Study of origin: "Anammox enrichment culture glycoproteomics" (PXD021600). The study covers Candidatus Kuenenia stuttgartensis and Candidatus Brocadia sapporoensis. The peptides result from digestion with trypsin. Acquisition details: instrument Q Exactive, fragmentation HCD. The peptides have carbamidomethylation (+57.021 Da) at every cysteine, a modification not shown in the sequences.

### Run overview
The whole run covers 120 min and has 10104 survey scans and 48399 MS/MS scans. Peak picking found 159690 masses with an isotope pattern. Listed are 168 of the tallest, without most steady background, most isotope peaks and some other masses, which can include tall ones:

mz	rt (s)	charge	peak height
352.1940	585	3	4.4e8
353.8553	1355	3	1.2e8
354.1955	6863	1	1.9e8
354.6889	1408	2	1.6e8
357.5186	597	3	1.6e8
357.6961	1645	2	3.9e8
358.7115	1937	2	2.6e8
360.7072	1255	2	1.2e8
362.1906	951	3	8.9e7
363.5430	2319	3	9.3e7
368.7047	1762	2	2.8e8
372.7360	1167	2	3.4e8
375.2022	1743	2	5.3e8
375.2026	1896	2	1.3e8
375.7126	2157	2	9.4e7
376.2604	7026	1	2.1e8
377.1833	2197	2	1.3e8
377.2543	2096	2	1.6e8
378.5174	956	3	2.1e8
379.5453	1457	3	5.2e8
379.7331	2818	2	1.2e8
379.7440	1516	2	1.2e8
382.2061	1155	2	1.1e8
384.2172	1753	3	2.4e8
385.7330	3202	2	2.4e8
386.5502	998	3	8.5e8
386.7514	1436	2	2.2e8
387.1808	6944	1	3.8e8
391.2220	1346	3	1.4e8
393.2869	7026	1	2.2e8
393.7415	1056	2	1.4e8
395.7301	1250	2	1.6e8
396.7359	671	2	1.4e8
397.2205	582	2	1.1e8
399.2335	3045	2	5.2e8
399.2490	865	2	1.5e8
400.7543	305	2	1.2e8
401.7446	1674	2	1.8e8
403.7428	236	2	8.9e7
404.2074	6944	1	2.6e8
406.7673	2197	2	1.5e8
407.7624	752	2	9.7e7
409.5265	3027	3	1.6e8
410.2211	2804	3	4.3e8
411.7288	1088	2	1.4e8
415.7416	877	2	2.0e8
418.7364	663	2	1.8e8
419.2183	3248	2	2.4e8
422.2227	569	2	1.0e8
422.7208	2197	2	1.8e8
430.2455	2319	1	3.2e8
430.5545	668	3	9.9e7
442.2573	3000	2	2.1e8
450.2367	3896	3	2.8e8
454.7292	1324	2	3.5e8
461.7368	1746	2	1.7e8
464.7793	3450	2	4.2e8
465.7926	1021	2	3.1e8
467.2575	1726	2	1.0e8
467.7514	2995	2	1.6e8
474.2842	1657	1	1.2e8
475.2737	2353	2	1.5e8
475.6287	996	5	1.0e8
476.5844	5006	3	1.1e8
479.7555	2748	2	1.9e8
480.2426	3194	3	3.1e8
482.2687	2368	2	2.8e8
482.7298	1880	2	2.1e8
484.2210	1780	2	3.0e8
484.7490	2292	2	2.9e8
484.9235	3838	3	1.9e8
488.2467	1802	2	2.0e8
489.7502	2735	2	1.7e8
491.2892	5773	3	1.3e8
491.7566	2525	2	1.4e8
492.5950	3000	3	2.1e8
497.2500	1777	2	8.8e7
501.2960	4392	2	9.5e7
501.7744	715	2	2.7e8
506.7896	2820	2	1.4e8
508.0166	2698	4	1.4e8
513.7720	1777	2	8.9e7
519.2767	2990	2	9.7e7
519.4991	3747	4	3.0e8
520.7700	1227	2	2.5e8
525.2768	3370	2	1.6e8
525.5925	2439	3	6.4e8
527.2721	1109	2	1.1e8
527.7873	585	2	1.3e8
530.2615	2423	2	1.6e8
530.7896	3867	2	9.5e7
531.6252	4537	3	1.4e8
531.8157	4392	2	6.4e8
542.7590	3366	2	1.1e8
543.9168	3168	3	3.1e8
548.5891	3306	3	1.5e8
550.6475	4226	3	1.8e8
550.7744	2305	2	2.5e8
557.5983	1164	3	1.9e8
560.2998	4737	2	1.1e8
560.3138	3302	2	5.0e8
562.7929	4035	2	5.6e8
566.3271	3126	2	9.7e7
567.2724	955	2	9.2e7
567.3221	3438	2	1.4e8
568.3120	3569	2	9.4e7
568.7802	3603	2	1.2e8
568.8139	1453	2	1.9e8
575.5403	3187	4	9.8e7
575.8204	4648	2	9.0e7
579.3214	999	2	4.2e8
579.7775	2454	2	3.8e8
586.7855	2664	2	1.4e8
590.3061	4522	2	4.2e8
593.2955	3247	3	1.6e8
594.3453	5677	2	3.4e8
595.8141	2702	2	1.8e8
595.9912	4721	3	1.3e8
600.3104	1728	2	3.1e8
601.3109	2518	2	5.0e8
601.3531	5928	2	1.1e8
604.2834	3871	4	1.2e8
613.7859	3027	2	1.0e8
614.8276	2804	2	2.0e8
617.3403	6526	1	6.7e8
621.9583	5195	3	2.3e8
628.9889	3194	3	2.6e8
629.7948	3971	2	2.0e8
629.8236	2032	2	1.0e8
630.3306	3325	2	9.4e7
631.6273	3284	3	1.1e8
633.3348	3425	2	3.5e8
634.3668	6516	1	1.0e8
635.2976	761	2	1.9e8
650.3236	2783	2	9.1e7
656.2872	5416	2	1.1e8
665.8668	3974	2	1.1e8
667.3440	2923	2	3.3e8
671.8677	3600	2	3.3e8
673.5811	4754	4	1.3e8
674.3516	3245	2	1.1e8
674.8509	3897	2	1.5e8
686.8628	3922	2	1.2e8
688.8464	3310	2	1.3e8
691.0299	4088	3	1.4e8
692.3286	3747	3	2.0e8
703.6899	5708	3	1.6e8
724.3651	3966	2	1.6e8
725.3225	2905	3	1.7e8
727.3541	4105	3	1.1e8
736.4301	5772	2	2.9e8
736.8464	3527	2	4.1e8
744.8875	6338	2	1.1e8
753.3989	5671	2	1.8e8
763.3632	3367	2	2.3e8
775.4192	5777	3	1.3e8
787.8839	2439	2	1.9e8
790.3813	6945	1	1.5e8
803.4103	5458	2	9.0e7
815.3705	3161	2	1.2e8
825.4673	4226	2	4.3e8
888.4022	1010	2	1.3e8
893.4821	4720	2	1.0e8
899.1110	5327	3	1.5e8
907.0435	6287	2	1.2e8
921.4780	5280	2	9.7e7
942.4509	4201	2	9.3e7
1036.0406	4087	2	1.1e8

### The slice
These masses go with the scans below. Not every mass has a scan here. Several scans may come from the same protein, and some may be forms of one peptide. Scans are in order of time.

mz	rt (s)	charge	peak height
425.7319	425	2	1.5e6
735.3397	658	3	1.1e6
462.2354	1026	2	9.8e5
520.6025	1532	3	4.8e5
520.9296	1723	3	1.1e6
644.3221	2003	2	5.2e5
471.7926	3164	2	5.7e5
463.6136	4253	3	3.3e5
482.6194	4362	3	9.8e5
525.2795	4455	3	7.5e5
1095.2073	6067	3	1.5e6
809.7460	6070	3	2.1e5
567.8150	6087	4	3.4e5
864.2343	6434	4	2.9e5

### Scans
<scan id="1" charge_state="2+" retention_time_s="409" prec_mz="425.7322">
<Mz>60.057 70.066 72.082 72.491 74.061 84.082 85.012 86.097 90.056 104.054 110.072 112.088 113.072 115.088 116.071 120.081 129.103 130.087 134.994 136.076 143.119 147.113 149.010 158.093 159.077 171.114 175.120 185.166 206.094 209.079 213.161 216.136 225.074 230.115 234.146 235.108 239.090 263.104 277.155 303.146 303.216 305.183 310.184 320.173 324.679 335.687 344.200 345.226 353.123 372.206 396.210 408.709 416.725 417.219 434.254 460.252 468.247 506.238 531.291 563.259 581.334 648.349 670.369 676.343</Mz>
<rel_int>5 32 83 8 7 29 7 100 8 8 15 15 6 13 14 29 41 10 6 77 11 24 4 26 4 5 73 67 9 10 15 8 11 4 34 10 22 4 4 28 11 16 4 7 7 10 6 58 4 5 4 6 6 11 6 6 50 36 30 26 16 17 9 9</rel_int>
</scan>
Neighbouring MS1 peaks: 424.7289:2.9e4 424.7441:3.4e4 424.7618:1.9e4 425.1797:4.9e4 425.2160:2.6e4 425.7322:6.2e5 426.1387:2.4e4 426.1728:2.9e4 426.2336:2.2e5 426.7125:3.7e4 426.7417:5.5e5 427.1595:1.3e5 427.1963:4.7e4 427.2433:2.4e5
Fragment matches: {"86.097": "imm. L/I", "112.088": "imm. R-NH3", "136.076": "imm. Y", "143.119": "int. GI-CO", "158.093": "y1-NH3+", "171.114": "int. GI", "175.120": "y1+", "303.146": "b2-NH3+", "320.173": "b2+", "335.687": "y6-NH3++", "344.200": "y6++", "345.226": "y3+", "416.725": "parent-H2O++", "417.219": "parent-NH3++", "460.252": "y4+", "506.238": "b4+", "531.291": "y5+", "563.259": "b5+", "648.349": "a6+", "670.369": "y6-NH3+", "676.343": "b6+"}
Call: YRADGIR
ID confidence: 99%
Source protein: Uncharacterized protein (KSMBR1_3343, A0A2C9CIU1, Kuenenia stuttgartiensis)

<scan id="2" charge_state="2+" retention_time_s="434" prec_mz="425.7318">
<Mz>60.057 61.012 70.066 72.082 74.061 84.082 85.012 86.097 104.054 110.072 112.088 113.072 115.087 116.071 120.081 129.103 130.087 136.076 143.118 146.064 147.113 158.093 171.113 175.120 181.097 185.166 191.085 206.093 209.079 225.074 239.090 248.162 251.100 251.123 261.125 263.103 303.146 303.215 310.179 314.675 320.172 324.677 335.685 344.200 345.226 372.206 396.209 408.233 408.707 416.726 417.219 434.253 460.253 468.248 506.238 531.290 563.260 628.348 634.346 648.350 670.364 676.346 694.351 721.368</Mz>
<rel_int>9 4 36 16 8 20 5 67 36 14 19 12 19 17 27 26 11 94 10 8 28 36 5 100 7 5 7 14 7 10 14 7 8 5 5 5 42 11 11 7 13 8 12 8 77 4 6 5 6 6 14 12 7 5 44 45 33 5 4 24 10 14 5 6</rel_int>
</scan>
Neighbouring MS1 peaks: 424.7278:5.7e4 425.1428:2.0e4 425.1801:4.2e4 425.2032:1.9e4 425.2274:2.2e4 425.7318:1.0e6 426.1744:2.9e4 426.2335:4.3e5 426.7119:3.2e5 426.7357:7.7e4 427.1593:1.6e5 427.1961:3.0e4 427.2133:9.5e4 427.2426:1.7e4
Same precursor as scan 1 and at about the same time. Recurring here: scan 1's b4+, b5+, b6+, y1+, y3+, y4+, y5+ and y6++.
Fragment matches: {"86.097": "imm. L/I", "112.088": "imm. R-NH3", "136.076": "imm. Y", "143.118": "int. GI-CO", "158.093": "y1-NH3+", "171.113": "int. GI", "175.120": "y1+", "303.146": "b2-NH3+", "320.172": "b2+", "335.685": "y6-NH3++", "344.200": "y6++", "345.226": "y3+", "416.726": "parent-H2O++", "417.219": "parent-NH3++", "460.253": "y4+", "506.238": "b4+", "531.290": "y5+", "563.260": "b5+", "648.350": "a6+", "670.364": "y6-NH3+", "676.346": "b6+"}
Call: YRADGIR
ID confidence: 99%
Source protein: Uncharacterized protein (KSMBR1_3343, A0A2C9CIU1, Kuenenia stuttgartiensis)

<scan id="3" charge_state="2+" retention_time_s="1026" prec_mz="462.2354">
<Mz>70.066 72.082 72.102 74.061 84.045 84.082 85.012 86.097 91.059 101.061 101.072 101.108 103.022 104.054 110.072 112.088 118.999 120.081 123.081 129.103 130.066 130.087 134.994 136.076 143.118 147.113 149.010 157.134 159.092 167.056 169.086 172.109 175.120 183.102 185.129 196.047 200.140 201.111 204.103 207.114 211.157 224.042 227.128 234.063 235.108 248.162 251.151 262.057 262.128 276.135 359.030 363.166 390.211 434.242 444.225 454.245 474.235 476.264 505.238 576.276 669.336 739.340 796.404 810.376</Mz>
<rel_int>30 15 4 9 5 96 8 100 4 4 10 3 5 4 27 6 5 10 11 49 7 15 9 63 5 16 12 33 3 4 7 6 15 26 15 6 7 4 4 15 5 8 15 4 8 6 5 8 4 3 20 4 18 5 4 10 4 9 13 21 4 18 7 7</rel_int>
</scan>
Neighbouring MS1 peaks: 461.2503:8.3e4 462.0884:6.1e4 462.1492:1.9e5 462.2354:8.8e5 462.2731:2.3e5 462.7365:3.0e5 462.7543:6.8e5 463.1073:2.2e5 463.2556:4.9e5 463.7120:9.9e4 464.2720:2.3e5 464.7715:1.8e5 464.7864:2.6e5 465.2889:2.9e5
Fragment matches: {"84.045": "imm. Q-NH3", "86.097": "imm. L/I", "101.072": "imm. Q", "112.088": "imm. R-NH3", "136.076": "imm. Y", "157.134": "a2+", "175.120": "y1+", "185.129": "b2+", "390.211": "y3+", "505.238": "y4+", "576.276": "y5+", "739.340": "y6+", "810.376": "y7+"}
Call: LAYADQSR
ID confidence: 99%
Source protein: Energy-dependent translational throttle protein EttA (oleB, Q1Q5R4, Kuenenia stuttgartiensis)

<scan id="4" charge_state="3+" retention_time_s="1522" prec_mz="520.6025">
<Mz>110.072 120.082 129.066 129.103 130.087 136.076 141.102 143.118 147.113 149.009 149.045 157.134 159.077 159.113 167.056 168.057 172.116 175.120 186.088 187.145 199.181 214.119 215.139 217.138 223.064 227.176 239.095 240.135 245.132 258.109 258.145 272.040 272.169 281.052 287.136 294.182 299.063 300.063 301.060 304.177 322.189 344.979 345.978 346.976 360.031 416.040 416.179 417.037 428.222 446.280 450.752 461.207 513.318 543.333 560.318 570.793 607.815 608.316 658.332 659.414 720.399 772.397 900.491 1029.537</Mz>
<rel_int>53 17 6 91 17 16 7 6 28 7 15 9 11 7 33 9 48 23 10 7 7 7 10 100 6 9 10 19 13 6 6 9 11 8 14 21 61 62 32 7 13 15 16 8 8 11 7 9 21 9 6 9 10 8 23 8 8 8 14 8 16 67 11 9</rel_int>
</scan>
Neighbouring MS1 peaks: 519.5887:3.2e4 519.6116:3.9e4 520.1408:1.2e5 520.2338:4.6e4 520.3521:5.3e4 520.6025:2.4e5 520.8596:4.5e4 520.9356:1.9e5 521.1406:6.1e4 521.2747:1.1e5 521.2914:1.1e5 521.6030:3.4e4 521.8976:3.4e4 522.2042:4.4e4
Fragment matches: {"175.120": "y1+", "217.138": "a2+", "245.132": "b2+", "287.136": "int. TGQ", "416.179": "int. TGQE", "446.280": "y4+", "450.752": "y8++", "560.318": "y5+", "570.793": "y10-NH3++", "607.815": "y11++", "608.316": "y11++ M+1", "658.332": "y12++", "772.397": "y7+", "900.491": "y8+", "1029.537": "y9+"}
Call: MITGQEKPDNGTIR
ID confidence: 99%
Source protein: Energy-dependent translational throttle protein EttA (oleB, Q1Q5R4, Kuenenia stuttgartiensis)

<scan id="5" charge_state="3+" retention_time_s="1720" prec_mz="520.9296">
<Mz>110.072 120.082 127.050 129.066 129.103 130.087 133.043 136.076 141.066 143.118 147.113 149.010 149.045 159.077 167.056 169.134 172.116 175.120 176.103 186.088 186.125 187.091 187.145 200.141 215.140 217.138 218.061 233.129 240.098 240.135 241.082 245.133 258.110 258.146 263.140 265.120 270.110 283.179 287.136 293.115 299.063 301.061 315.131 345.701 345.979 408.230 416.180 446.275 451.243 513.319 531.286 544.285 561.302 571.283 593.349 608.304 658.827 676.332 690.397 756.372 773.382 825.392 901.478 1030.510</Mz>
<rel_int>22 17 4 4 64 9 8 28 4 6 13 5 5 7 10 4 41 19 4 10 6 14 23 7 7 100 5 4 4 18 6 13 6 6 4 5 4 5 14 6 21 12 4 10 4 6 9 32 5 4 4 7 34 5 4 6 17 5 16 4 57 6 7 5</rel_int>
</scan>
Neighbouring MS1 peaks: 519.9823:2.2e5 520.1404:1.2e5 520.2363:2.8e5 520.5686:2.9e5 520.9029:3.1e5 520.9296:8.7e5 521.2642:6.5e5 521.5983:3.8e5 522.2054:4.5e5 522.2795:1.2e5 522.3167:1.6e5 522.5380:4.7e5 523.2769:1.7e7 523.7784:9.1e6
Against scan 4, the neutral mass is about 0.98 Da heavier. Recurring here: scan 4's b2+, y1+ and y4+. Moved by the same mass, divided by the ion's charge: that scan's y5+ to 561.302, y7+ to 773.382, y8+ to 901.478, y8++ to 451.243, y11++ to 608.304.
Fragment matches: {"175.120": "y1+", "186.125": "y3-H2O++", "217.138": "a2+", "245.133": "b2+", "287.136": "int. TGQ", "315.131": "int. GQE", "416.180": "int. TGQE", "446.275": "y4+", "451.243": "y8++", "561.302": "y5+", "571.283": "y10-NH3++", "608.304": "y11++", "658.827": "y12++", "676.332": "y6+", "773.382": "y7+", "901.478": "y8+"}
Call: MITGQEKPDN(deam)GTIR
ID confidence: 99%
Source protein: Energy-dependent translational throttle protein EttA (oleB, Q1Q5R4, Kuenenia stuttgartiensis)

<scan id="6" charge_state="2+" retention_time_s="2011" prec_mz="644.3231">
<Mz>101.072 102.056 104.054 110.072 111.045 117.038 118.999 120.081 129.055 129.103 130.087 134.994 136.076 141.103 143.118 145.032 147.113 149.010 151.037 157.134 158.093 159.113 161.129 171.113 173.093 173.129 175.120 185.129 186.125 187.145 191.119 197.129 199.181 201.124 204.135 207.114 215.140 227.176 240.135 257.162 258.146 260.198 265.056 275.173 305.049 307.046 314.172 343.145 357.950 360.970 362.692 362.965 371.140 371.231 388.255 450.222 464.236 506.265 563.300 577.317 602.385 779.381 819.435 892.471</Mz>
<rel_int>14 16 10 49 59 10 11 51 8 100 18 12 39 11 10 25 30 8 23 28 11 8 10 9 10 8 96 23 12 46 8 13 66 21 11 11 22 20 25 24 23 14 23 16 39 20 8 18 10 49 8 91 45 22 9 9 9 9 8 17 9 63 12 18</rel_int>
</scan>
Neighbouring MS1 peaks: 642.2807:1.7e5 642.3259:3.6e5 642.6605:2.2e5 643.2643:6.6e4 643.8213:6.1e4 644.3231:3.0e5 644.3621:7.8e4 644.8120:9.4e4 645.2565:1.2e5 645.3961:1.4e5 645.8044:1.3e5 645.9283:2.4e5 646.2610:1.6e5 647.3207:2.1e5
Fragment matches: -
Call: not identified

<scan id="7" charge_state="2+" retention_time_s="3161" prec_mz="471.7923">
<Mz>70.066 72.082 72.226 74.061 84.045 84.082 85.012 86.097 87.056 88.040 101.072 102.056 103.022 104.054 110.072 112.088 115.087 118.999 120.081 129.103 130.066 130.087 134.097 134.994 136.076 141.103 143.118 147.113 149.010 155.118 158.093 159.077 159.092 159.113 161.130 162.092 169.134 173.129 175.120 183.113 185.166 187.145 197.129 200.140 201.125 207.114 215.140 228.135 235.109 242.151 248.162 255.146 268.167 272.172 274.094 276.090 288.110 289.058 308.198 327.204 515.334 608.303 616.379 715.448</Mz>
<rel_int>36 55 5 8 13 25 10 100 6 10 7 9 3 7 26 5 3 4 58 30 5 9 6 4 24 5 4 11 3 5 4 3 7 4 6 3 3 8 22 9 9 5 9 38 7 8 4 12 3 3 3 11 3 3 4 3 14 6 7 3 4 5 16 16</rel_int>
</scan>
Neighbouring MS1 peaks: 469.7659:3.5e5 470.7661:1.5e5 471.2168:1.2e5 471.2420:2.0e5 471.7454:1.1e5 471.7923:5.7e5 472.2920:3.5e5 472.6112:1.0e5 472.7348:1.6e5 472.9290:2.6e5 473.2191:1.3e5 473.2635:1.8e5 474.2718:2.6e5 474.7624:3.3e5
Fragment matches: {"72.082": "imm. V", "74.061": "imm. T", "86.097": "imm. L/I", "87.056": "a1+", "112.088": "imm. R-NH3", "158.093": "y1-NH3+", "175.120": "y1+", "200.140": "a2+", "228.135": "b2+", "327.204": "b3+", "515.334": "y4+", "616.379": "y5+", "715.448": "y6+"}
Call: NLVTINIR
ID confidence: 95%
Source protein: CBS domain-containing protein (KsCSTR_01870, Q1PUW1, Kuenenia stuttgartiensis)

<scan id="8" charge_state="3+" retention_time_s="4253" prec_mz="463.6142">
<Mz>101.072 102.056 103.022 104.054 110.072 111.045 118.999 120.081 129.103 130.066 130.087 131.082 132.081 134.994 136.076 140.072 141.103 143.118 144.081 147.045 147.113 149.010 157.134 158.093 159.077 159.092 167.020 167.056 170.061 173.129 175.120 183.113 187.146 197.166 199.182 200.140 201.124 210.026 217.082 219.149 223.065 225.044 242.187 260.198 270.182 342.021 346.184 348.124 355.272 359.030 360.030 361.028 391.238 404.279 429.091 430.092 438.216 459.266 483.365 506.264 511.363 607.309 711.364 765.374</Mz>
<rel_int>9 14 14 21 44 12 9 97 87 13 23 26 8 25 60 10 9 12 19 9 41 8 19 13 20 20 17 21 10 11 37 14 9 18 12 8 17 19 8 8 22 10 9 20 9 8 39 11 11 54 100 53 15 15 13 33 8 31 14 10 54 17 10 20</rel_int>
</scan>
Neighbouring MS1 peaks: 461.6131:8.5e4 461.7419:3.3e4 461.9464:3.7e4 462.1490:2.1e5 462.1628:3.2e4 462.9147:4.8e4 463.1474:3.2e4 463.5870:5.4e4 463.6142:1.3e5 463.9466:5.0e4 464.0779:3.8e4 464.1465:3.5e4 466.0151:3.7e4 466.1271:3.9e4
Fragment matches: {"104.054": "imm. M", "129.103": "y1-H2O+", "130.087": "y1-NH3+", "147.113": "y1+", "242.187": "b2+", "260.198": "y2+", "391.238": "y3+", "483.365": "a5+", "506.264": "y4+", "511.363": "b5+", "607.309": "y5+", "765.374": "y7+"}
Call: KLVGLISATDMLK
ID confidence: 98%
Source protein: CBS domain-containing protein (KsCSTR_01870, Q1PUW1, Kuenenia stuttgartiensis)

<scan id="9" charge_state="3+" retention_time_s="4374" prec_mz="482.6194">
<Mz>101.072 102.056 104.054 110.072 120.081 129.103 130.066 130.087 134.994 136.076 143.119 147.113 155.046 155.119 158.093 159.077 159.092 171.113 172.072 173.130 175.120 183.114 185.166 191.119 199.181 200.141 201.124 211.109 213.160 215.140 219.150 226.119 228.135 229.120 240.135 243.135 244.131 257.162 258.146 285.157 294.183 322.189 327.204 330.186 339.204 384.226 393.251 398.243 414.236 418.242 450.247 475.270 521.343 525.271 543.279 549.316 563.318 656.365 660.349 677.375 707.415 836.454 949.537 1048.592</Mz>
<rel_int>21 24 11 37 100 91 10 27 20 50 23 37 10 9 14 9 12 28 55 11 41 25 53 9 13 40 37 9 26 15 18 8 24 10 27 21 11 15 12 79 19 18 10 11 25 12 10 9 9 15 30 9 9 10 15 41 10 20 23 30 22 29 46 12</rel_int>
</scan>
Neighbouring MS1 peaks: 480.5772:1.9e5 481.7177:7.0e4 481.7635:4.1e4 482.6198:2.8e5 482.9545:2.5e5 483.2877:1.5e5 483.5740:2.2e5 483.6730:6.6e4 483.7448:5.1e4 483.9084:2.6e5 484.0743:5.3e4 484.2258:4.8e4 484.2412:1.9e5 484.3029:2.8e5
Fragment matches: {"102.056": "imm. E", "120.081": "imm. F", "129.103": "y1-H2O+", "130.087": "y1-NH3+", "143.119": "a2+", "147.113": "y1+", "171.113": "b2+", "257.162": "a3+", "285.157": "b3+", "294.183": "y2+", "327.204": "int. NLV", "384.226": "int. GNLV", "393.251": "y3+", "398.243": "b4+", "414.236": "int. ADKV", "475.270": "y8++", "521.343": "y4+", "707.415": "y6+", "836.454": "y7+", "949.537": "y8+"}
Call: LGNLVIEADKVFK
ID confidence: 99%
Source protein: Energy-dependent translational throttle protein EttA (oleB, Q1Q5R4, Kuenenia stuttgartiensis)

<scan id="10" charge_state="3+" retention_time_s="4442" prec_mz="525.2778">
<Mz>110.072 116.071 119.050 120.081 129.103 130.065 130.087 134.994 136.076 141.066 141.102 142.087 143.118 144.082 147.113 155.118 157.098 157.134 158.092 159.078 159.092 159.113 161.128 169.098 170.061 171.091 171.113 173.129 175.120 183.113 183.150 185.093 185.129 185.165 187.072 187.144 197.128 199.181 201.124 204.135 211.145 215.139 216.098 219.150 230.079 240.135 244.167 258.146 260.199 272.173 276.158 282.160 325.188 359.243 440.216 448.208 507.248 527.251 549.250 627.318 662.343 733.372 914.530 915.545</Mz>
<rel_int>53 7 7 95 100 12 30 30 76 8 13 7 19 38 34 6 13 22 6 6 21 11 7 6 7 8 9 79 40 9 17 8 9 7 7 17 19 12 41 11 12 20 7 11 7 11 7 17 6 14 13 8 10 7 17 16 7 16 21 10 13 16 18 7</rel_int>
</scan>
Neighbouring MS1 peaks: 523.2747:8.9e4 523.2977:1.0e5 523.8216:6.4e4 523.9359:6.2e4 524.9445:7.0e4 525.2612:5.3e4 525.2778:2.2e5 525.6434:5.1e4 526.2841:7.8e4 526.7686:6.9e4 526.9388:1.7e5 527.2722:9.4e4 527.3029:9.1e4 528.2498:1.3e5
Fragment matches: -
Call: no peptide assigned

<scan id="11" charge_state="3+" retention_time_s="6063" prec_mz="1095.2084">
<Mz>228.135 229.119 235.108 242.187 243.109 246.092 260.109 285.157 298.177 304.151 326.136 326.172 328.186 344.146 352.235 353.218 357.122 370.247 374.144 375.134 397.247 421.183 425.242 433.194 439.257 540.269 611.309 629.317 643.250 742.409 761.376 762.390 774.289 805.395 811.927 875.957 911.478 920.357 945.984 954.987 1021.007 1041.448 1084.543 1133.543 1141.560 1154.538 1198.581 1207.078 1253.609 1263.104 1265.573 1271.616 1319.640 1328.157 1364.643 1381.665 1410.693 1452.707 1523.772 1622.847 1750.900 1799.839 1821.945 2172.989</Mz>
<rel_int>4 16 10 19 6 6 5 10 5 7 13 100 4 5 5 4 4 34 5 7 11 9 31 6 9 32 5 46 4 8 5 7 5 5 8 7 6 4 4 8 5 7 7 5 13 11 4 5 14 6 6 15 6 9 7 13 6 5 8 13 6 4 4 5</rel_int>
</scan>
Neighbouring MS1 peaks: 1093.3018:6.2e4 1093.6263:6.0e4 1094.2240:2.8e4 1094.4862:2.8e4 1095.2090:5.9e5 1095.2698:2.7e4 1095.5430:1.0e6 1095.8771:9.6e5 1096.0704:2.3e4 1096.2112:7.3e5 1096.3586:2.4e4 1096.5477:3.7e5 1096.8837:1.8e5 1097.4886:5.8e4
Fragment matches: {"228.135": "int. VQ", "229.119": "int. DI", "242.187": "b2+", "243.109": "int. QN", "246.092": "int. NM", "260.109": "int. MQ", "304.151": "y3+", "326.172": "int. PVE", "328.186": "int. VEV", "344.146": "int. DDI", "352.235": "b3-H2O+", "353.218": "b3-NH3+", "357.122": "int. NME-H2O", "370.247": "b3+", "375.134": "int. NME", "425.242": "int. PVEV", "433.194": "y4+", "439.257": "int. ELPV", "540.269": "int. PVEVD", "611.309": "y6-H2O+", "629.317": "y6+", "742.409": "y7+", "762.390": "b13++", "811.927": "b14++", "875.957": "b15++", "911.478": "b16++", "945.984": "b17-H2O++", "954.987": "b17++", "1084.543": "b19++", "1141.560": "b20++", "1198.581": "b21-NH3++", "1207.078": "b21++", "1263.104": "b22-NH3++", "1271.616": "b22++", "1319.640": "b23-NH3++", "1328.157": "b23++", "1410.693": "b12+", "1523.772": "b13+", "1622.847": "b14+", "1750.900": "b15+", "1821.945": "b16+"}
Call: IKQPEDDIDREALVQASMQNMELPVEVDA
ID confidence: 99%
Source protein: Uncharacterized protein (KSMBR1_3343, A0A2C9CIU1, Kuenenia stuttgartiensis)

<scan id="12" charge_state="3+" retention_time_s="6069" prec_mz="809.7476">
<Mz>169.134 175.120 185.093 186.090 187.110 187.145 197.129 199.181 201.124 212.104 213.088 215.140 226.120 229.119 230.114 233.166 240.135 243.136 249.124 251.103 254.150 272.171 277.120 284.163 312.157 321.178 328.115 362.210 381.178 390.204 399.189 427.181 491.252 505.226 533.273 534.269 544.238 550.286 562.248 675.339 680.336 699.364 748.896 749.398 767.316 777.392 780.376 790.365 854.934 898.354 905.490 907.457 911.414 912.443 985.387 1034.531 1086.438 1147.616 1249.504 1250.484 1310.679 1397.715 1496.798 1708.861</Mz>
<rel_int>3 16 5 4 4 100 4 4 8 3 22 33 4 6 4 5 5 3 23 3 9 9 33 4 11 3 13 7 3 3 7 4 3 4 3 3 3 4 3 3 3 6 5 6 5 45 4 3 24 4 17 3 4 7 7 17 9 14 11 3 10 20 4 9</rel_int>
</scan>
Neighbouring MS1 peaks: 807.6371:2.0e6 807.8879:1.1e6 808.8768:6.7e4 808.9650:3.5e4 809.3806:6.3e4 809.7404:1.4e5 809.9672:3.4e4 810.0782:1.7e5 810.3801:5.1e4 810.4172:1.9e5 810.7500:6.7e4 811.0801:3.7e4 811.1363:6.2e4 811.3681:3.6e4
Fragment matches: {"175.120": "y1+", "185.093": "int. DP-CO", "187.110": "int. VS", "187.145": "a2+", "197.129": "b2-H2O+", "201.124": "int. ID-CO", "212.104": "int. TQ-H2O", "213.088": "int. DP", "215.140": "b2+", "229.119": "int. ID", "230.114": "int. TQ", "243.136": "int. EI", "249.124": "int. FT", "251.103": "int. SY", "277.120": "int. FE", "312.157": "int. PDV", "328.115": "int. DPD", "362.210": "b3+", "390.204": "int. IFE", "399.189": "int. PDVS", "427.181": "int. DPDV", "491.252": "b4+", "533.273": "y4+", "675.339": "int. PDVSYL", "680.336": "y5+", "699.364": "y11++", "748.896": "y12++", "749.398": "y12++ M+1", "777.392": "y6+", "854.934": "y14++", "905.490": "y7+", "912.443": "y15++", "1034.531": "y8+", "1147.616": "y9+", "1310.679": "y10+", "1397.715": "y11+", "1708.861": "y14+"}
Call: TIFEIDPDVSYLEKPFTQER
ID confidence: 99%
Source protein: Response regulatory domain-containing protein (KsCSTR_02850, Q1PY38, Kuenenia stuttgartiensis)

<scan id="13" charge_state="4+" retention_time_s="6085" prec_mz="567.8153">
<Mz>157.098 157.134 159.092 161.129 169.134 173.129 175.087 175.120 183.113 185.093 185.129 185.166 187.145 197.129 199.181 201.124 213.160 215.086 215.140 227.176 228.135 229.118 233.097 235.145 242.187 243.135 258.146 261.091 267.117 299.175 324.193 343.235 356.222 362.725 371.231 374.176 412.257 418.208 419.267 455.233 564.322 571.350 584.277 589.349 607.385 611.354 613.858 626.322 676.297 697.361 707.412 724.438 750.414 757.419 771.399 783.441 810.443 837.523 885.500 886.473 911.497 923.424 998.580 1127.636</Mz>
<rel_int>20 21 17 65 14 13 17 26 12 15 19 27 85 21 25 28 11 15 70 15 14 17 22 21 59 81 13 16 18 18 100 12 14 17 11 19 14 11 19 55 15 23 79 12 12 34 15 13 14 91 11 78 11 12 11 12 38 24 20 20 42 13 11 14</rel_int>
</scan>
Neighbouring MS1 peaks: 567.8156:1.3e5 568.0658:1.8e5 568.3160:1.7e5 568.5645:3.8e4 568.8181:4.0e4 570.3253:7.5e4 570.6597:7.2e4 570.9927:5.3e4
Fragment matches: -
Call: no peptide assigned

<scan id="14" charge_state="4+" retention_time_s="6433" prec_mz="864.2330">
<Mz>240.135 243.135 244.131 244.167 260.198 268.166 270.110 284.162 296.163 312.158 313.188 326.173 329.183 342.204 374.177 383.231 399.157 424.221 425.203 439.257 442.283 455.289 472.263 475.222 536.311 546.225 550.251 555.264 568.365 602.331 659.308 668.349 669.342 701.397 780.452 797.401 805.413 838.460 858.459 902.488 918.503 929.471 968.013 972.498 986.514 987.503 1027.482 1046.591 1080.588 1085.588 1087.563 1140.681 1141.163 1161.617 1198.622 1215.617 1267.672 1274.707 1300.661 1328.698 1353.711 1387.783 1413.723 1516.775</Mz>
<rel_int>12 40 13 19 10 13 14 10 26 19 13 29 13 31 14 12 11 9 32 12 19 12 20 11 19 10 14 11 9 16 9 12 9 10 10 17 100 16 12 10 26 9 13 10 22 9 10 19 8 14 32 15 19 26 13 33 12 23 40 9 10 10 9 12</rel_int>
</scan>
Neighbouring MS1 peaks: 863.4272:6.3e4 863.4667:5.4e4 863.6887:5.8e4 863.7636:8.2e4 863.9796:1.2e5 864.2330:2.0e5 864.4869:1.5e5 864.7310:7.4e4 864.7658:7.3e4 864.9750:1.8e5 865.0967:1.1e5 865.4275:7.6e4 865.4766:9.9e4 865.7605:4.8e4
Fragment matches: {"260.198": "y2+", "268.166": "int. LPG", "270.110": "int. PGD", "296.163": "b3-NH3+", "313.188": "b3+", "326.173": "y5++", "342.204": "int. DLI", "374.177": "int. LEM", "424.221": "b4-H2O+", "425.203": "b4-NH3+", "439.257": "int. PDLI", "455.289": "int. DLII", "475.222": "int. MIET", "536.311": "y4+", "546.225": "int. PGDEF", "555.264": "b5-H2O+", "659.308": "int. PGDEFL", "668.349": "b6-H2O+", "805.413": "y7+", "918.503": "y8+", "968.013": "b17-H2O++", "1027.482": "b9-H2O+", "1046.591": "y9+", "1161.617": "y10+", "1274.707": "y11+", "1387.783": "y12+"}
Call: QALEMIETEKPDLIILDLLLDKLPGDEFLK with an M+1 precursor
ID confidence: 90%
Source protein: Response regulatory domain-containing protein (KsCSTR_02850, Q1PY38, Kuenenia stuttgartiensis)

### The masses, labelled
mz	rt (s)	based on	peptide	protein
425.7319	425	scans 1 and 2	YRADGIR	Uncharacterized protein (A0A2C9CIU1)
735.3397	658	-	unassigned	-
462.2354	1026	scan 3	LAYADQSR	oleB
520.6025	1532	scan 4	MITGQEKPDNGTIR	oleB
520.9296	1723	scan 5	MITGQEKPDN(deam)GTIR	oleB
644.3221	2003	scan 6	unassigned	-
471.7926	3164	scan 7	NLVTINIR	CBS domain-containing protein (Q1PUW1)
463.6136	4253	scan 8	KLVGLISATDMLK	CBS domain-containing protein (Q1PUW1)
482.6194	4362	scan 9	LGNLVIEADKVFK	oleB
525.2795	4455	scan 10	unassigned	-
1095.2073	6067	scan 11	IKQPEDDIDREALVQASMQNMELPVEVDA	Uncharacterized protein (A0A2C9CIU1)
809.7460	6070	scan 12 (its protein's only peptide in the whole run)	TIFEIDPDVSYLEKPFTQER	Response regulatory domain-containing protein (Q1PY38) (rests on one peptide)
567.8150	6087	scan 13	unassigned	-
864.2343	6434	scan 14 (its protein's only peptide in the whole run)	QALEMIETEKPDLIILDLLLDKLPGDEFLK with an M+1 precursor	Response regulatory domain-containing protein (Q1PY38) (rests on one peptide)

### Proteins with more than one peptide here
- Scans 1, 2 and 11: 2 peptides of Uncharacterized protein (KSMBR1_3343, A0A2C9CIU1, Kuenenia stuttgartiensis). These scans cover residues 20-26 and 35-63 of its 63 residues.
- Scans 3, 4, 5 and 9: 3 peptides of Energy-dependent translational throttle protein EttA (oleB, Q1Q5R4, Kuenenia stuttgartiensis). These scans cover residues 324-336, 373-386 and 393-400 of its 561 residues.
- Scans 7 and 8: 2 peptides of CBS domain-containing protein (KsCSTR_01870, Q1PUW1, Kuenenia stuttgartiensis). These scans cover residues 46-58 and 88-95 of its 139 residues.
- Scans 12 and 14: 2 peptides of Response regulatory domain-containing protein (KsCSTR_02850, Q1PY38, Kuenenia stuttgartiensis). These scans cover residues 37-66 and 92-111 of its 121 residues.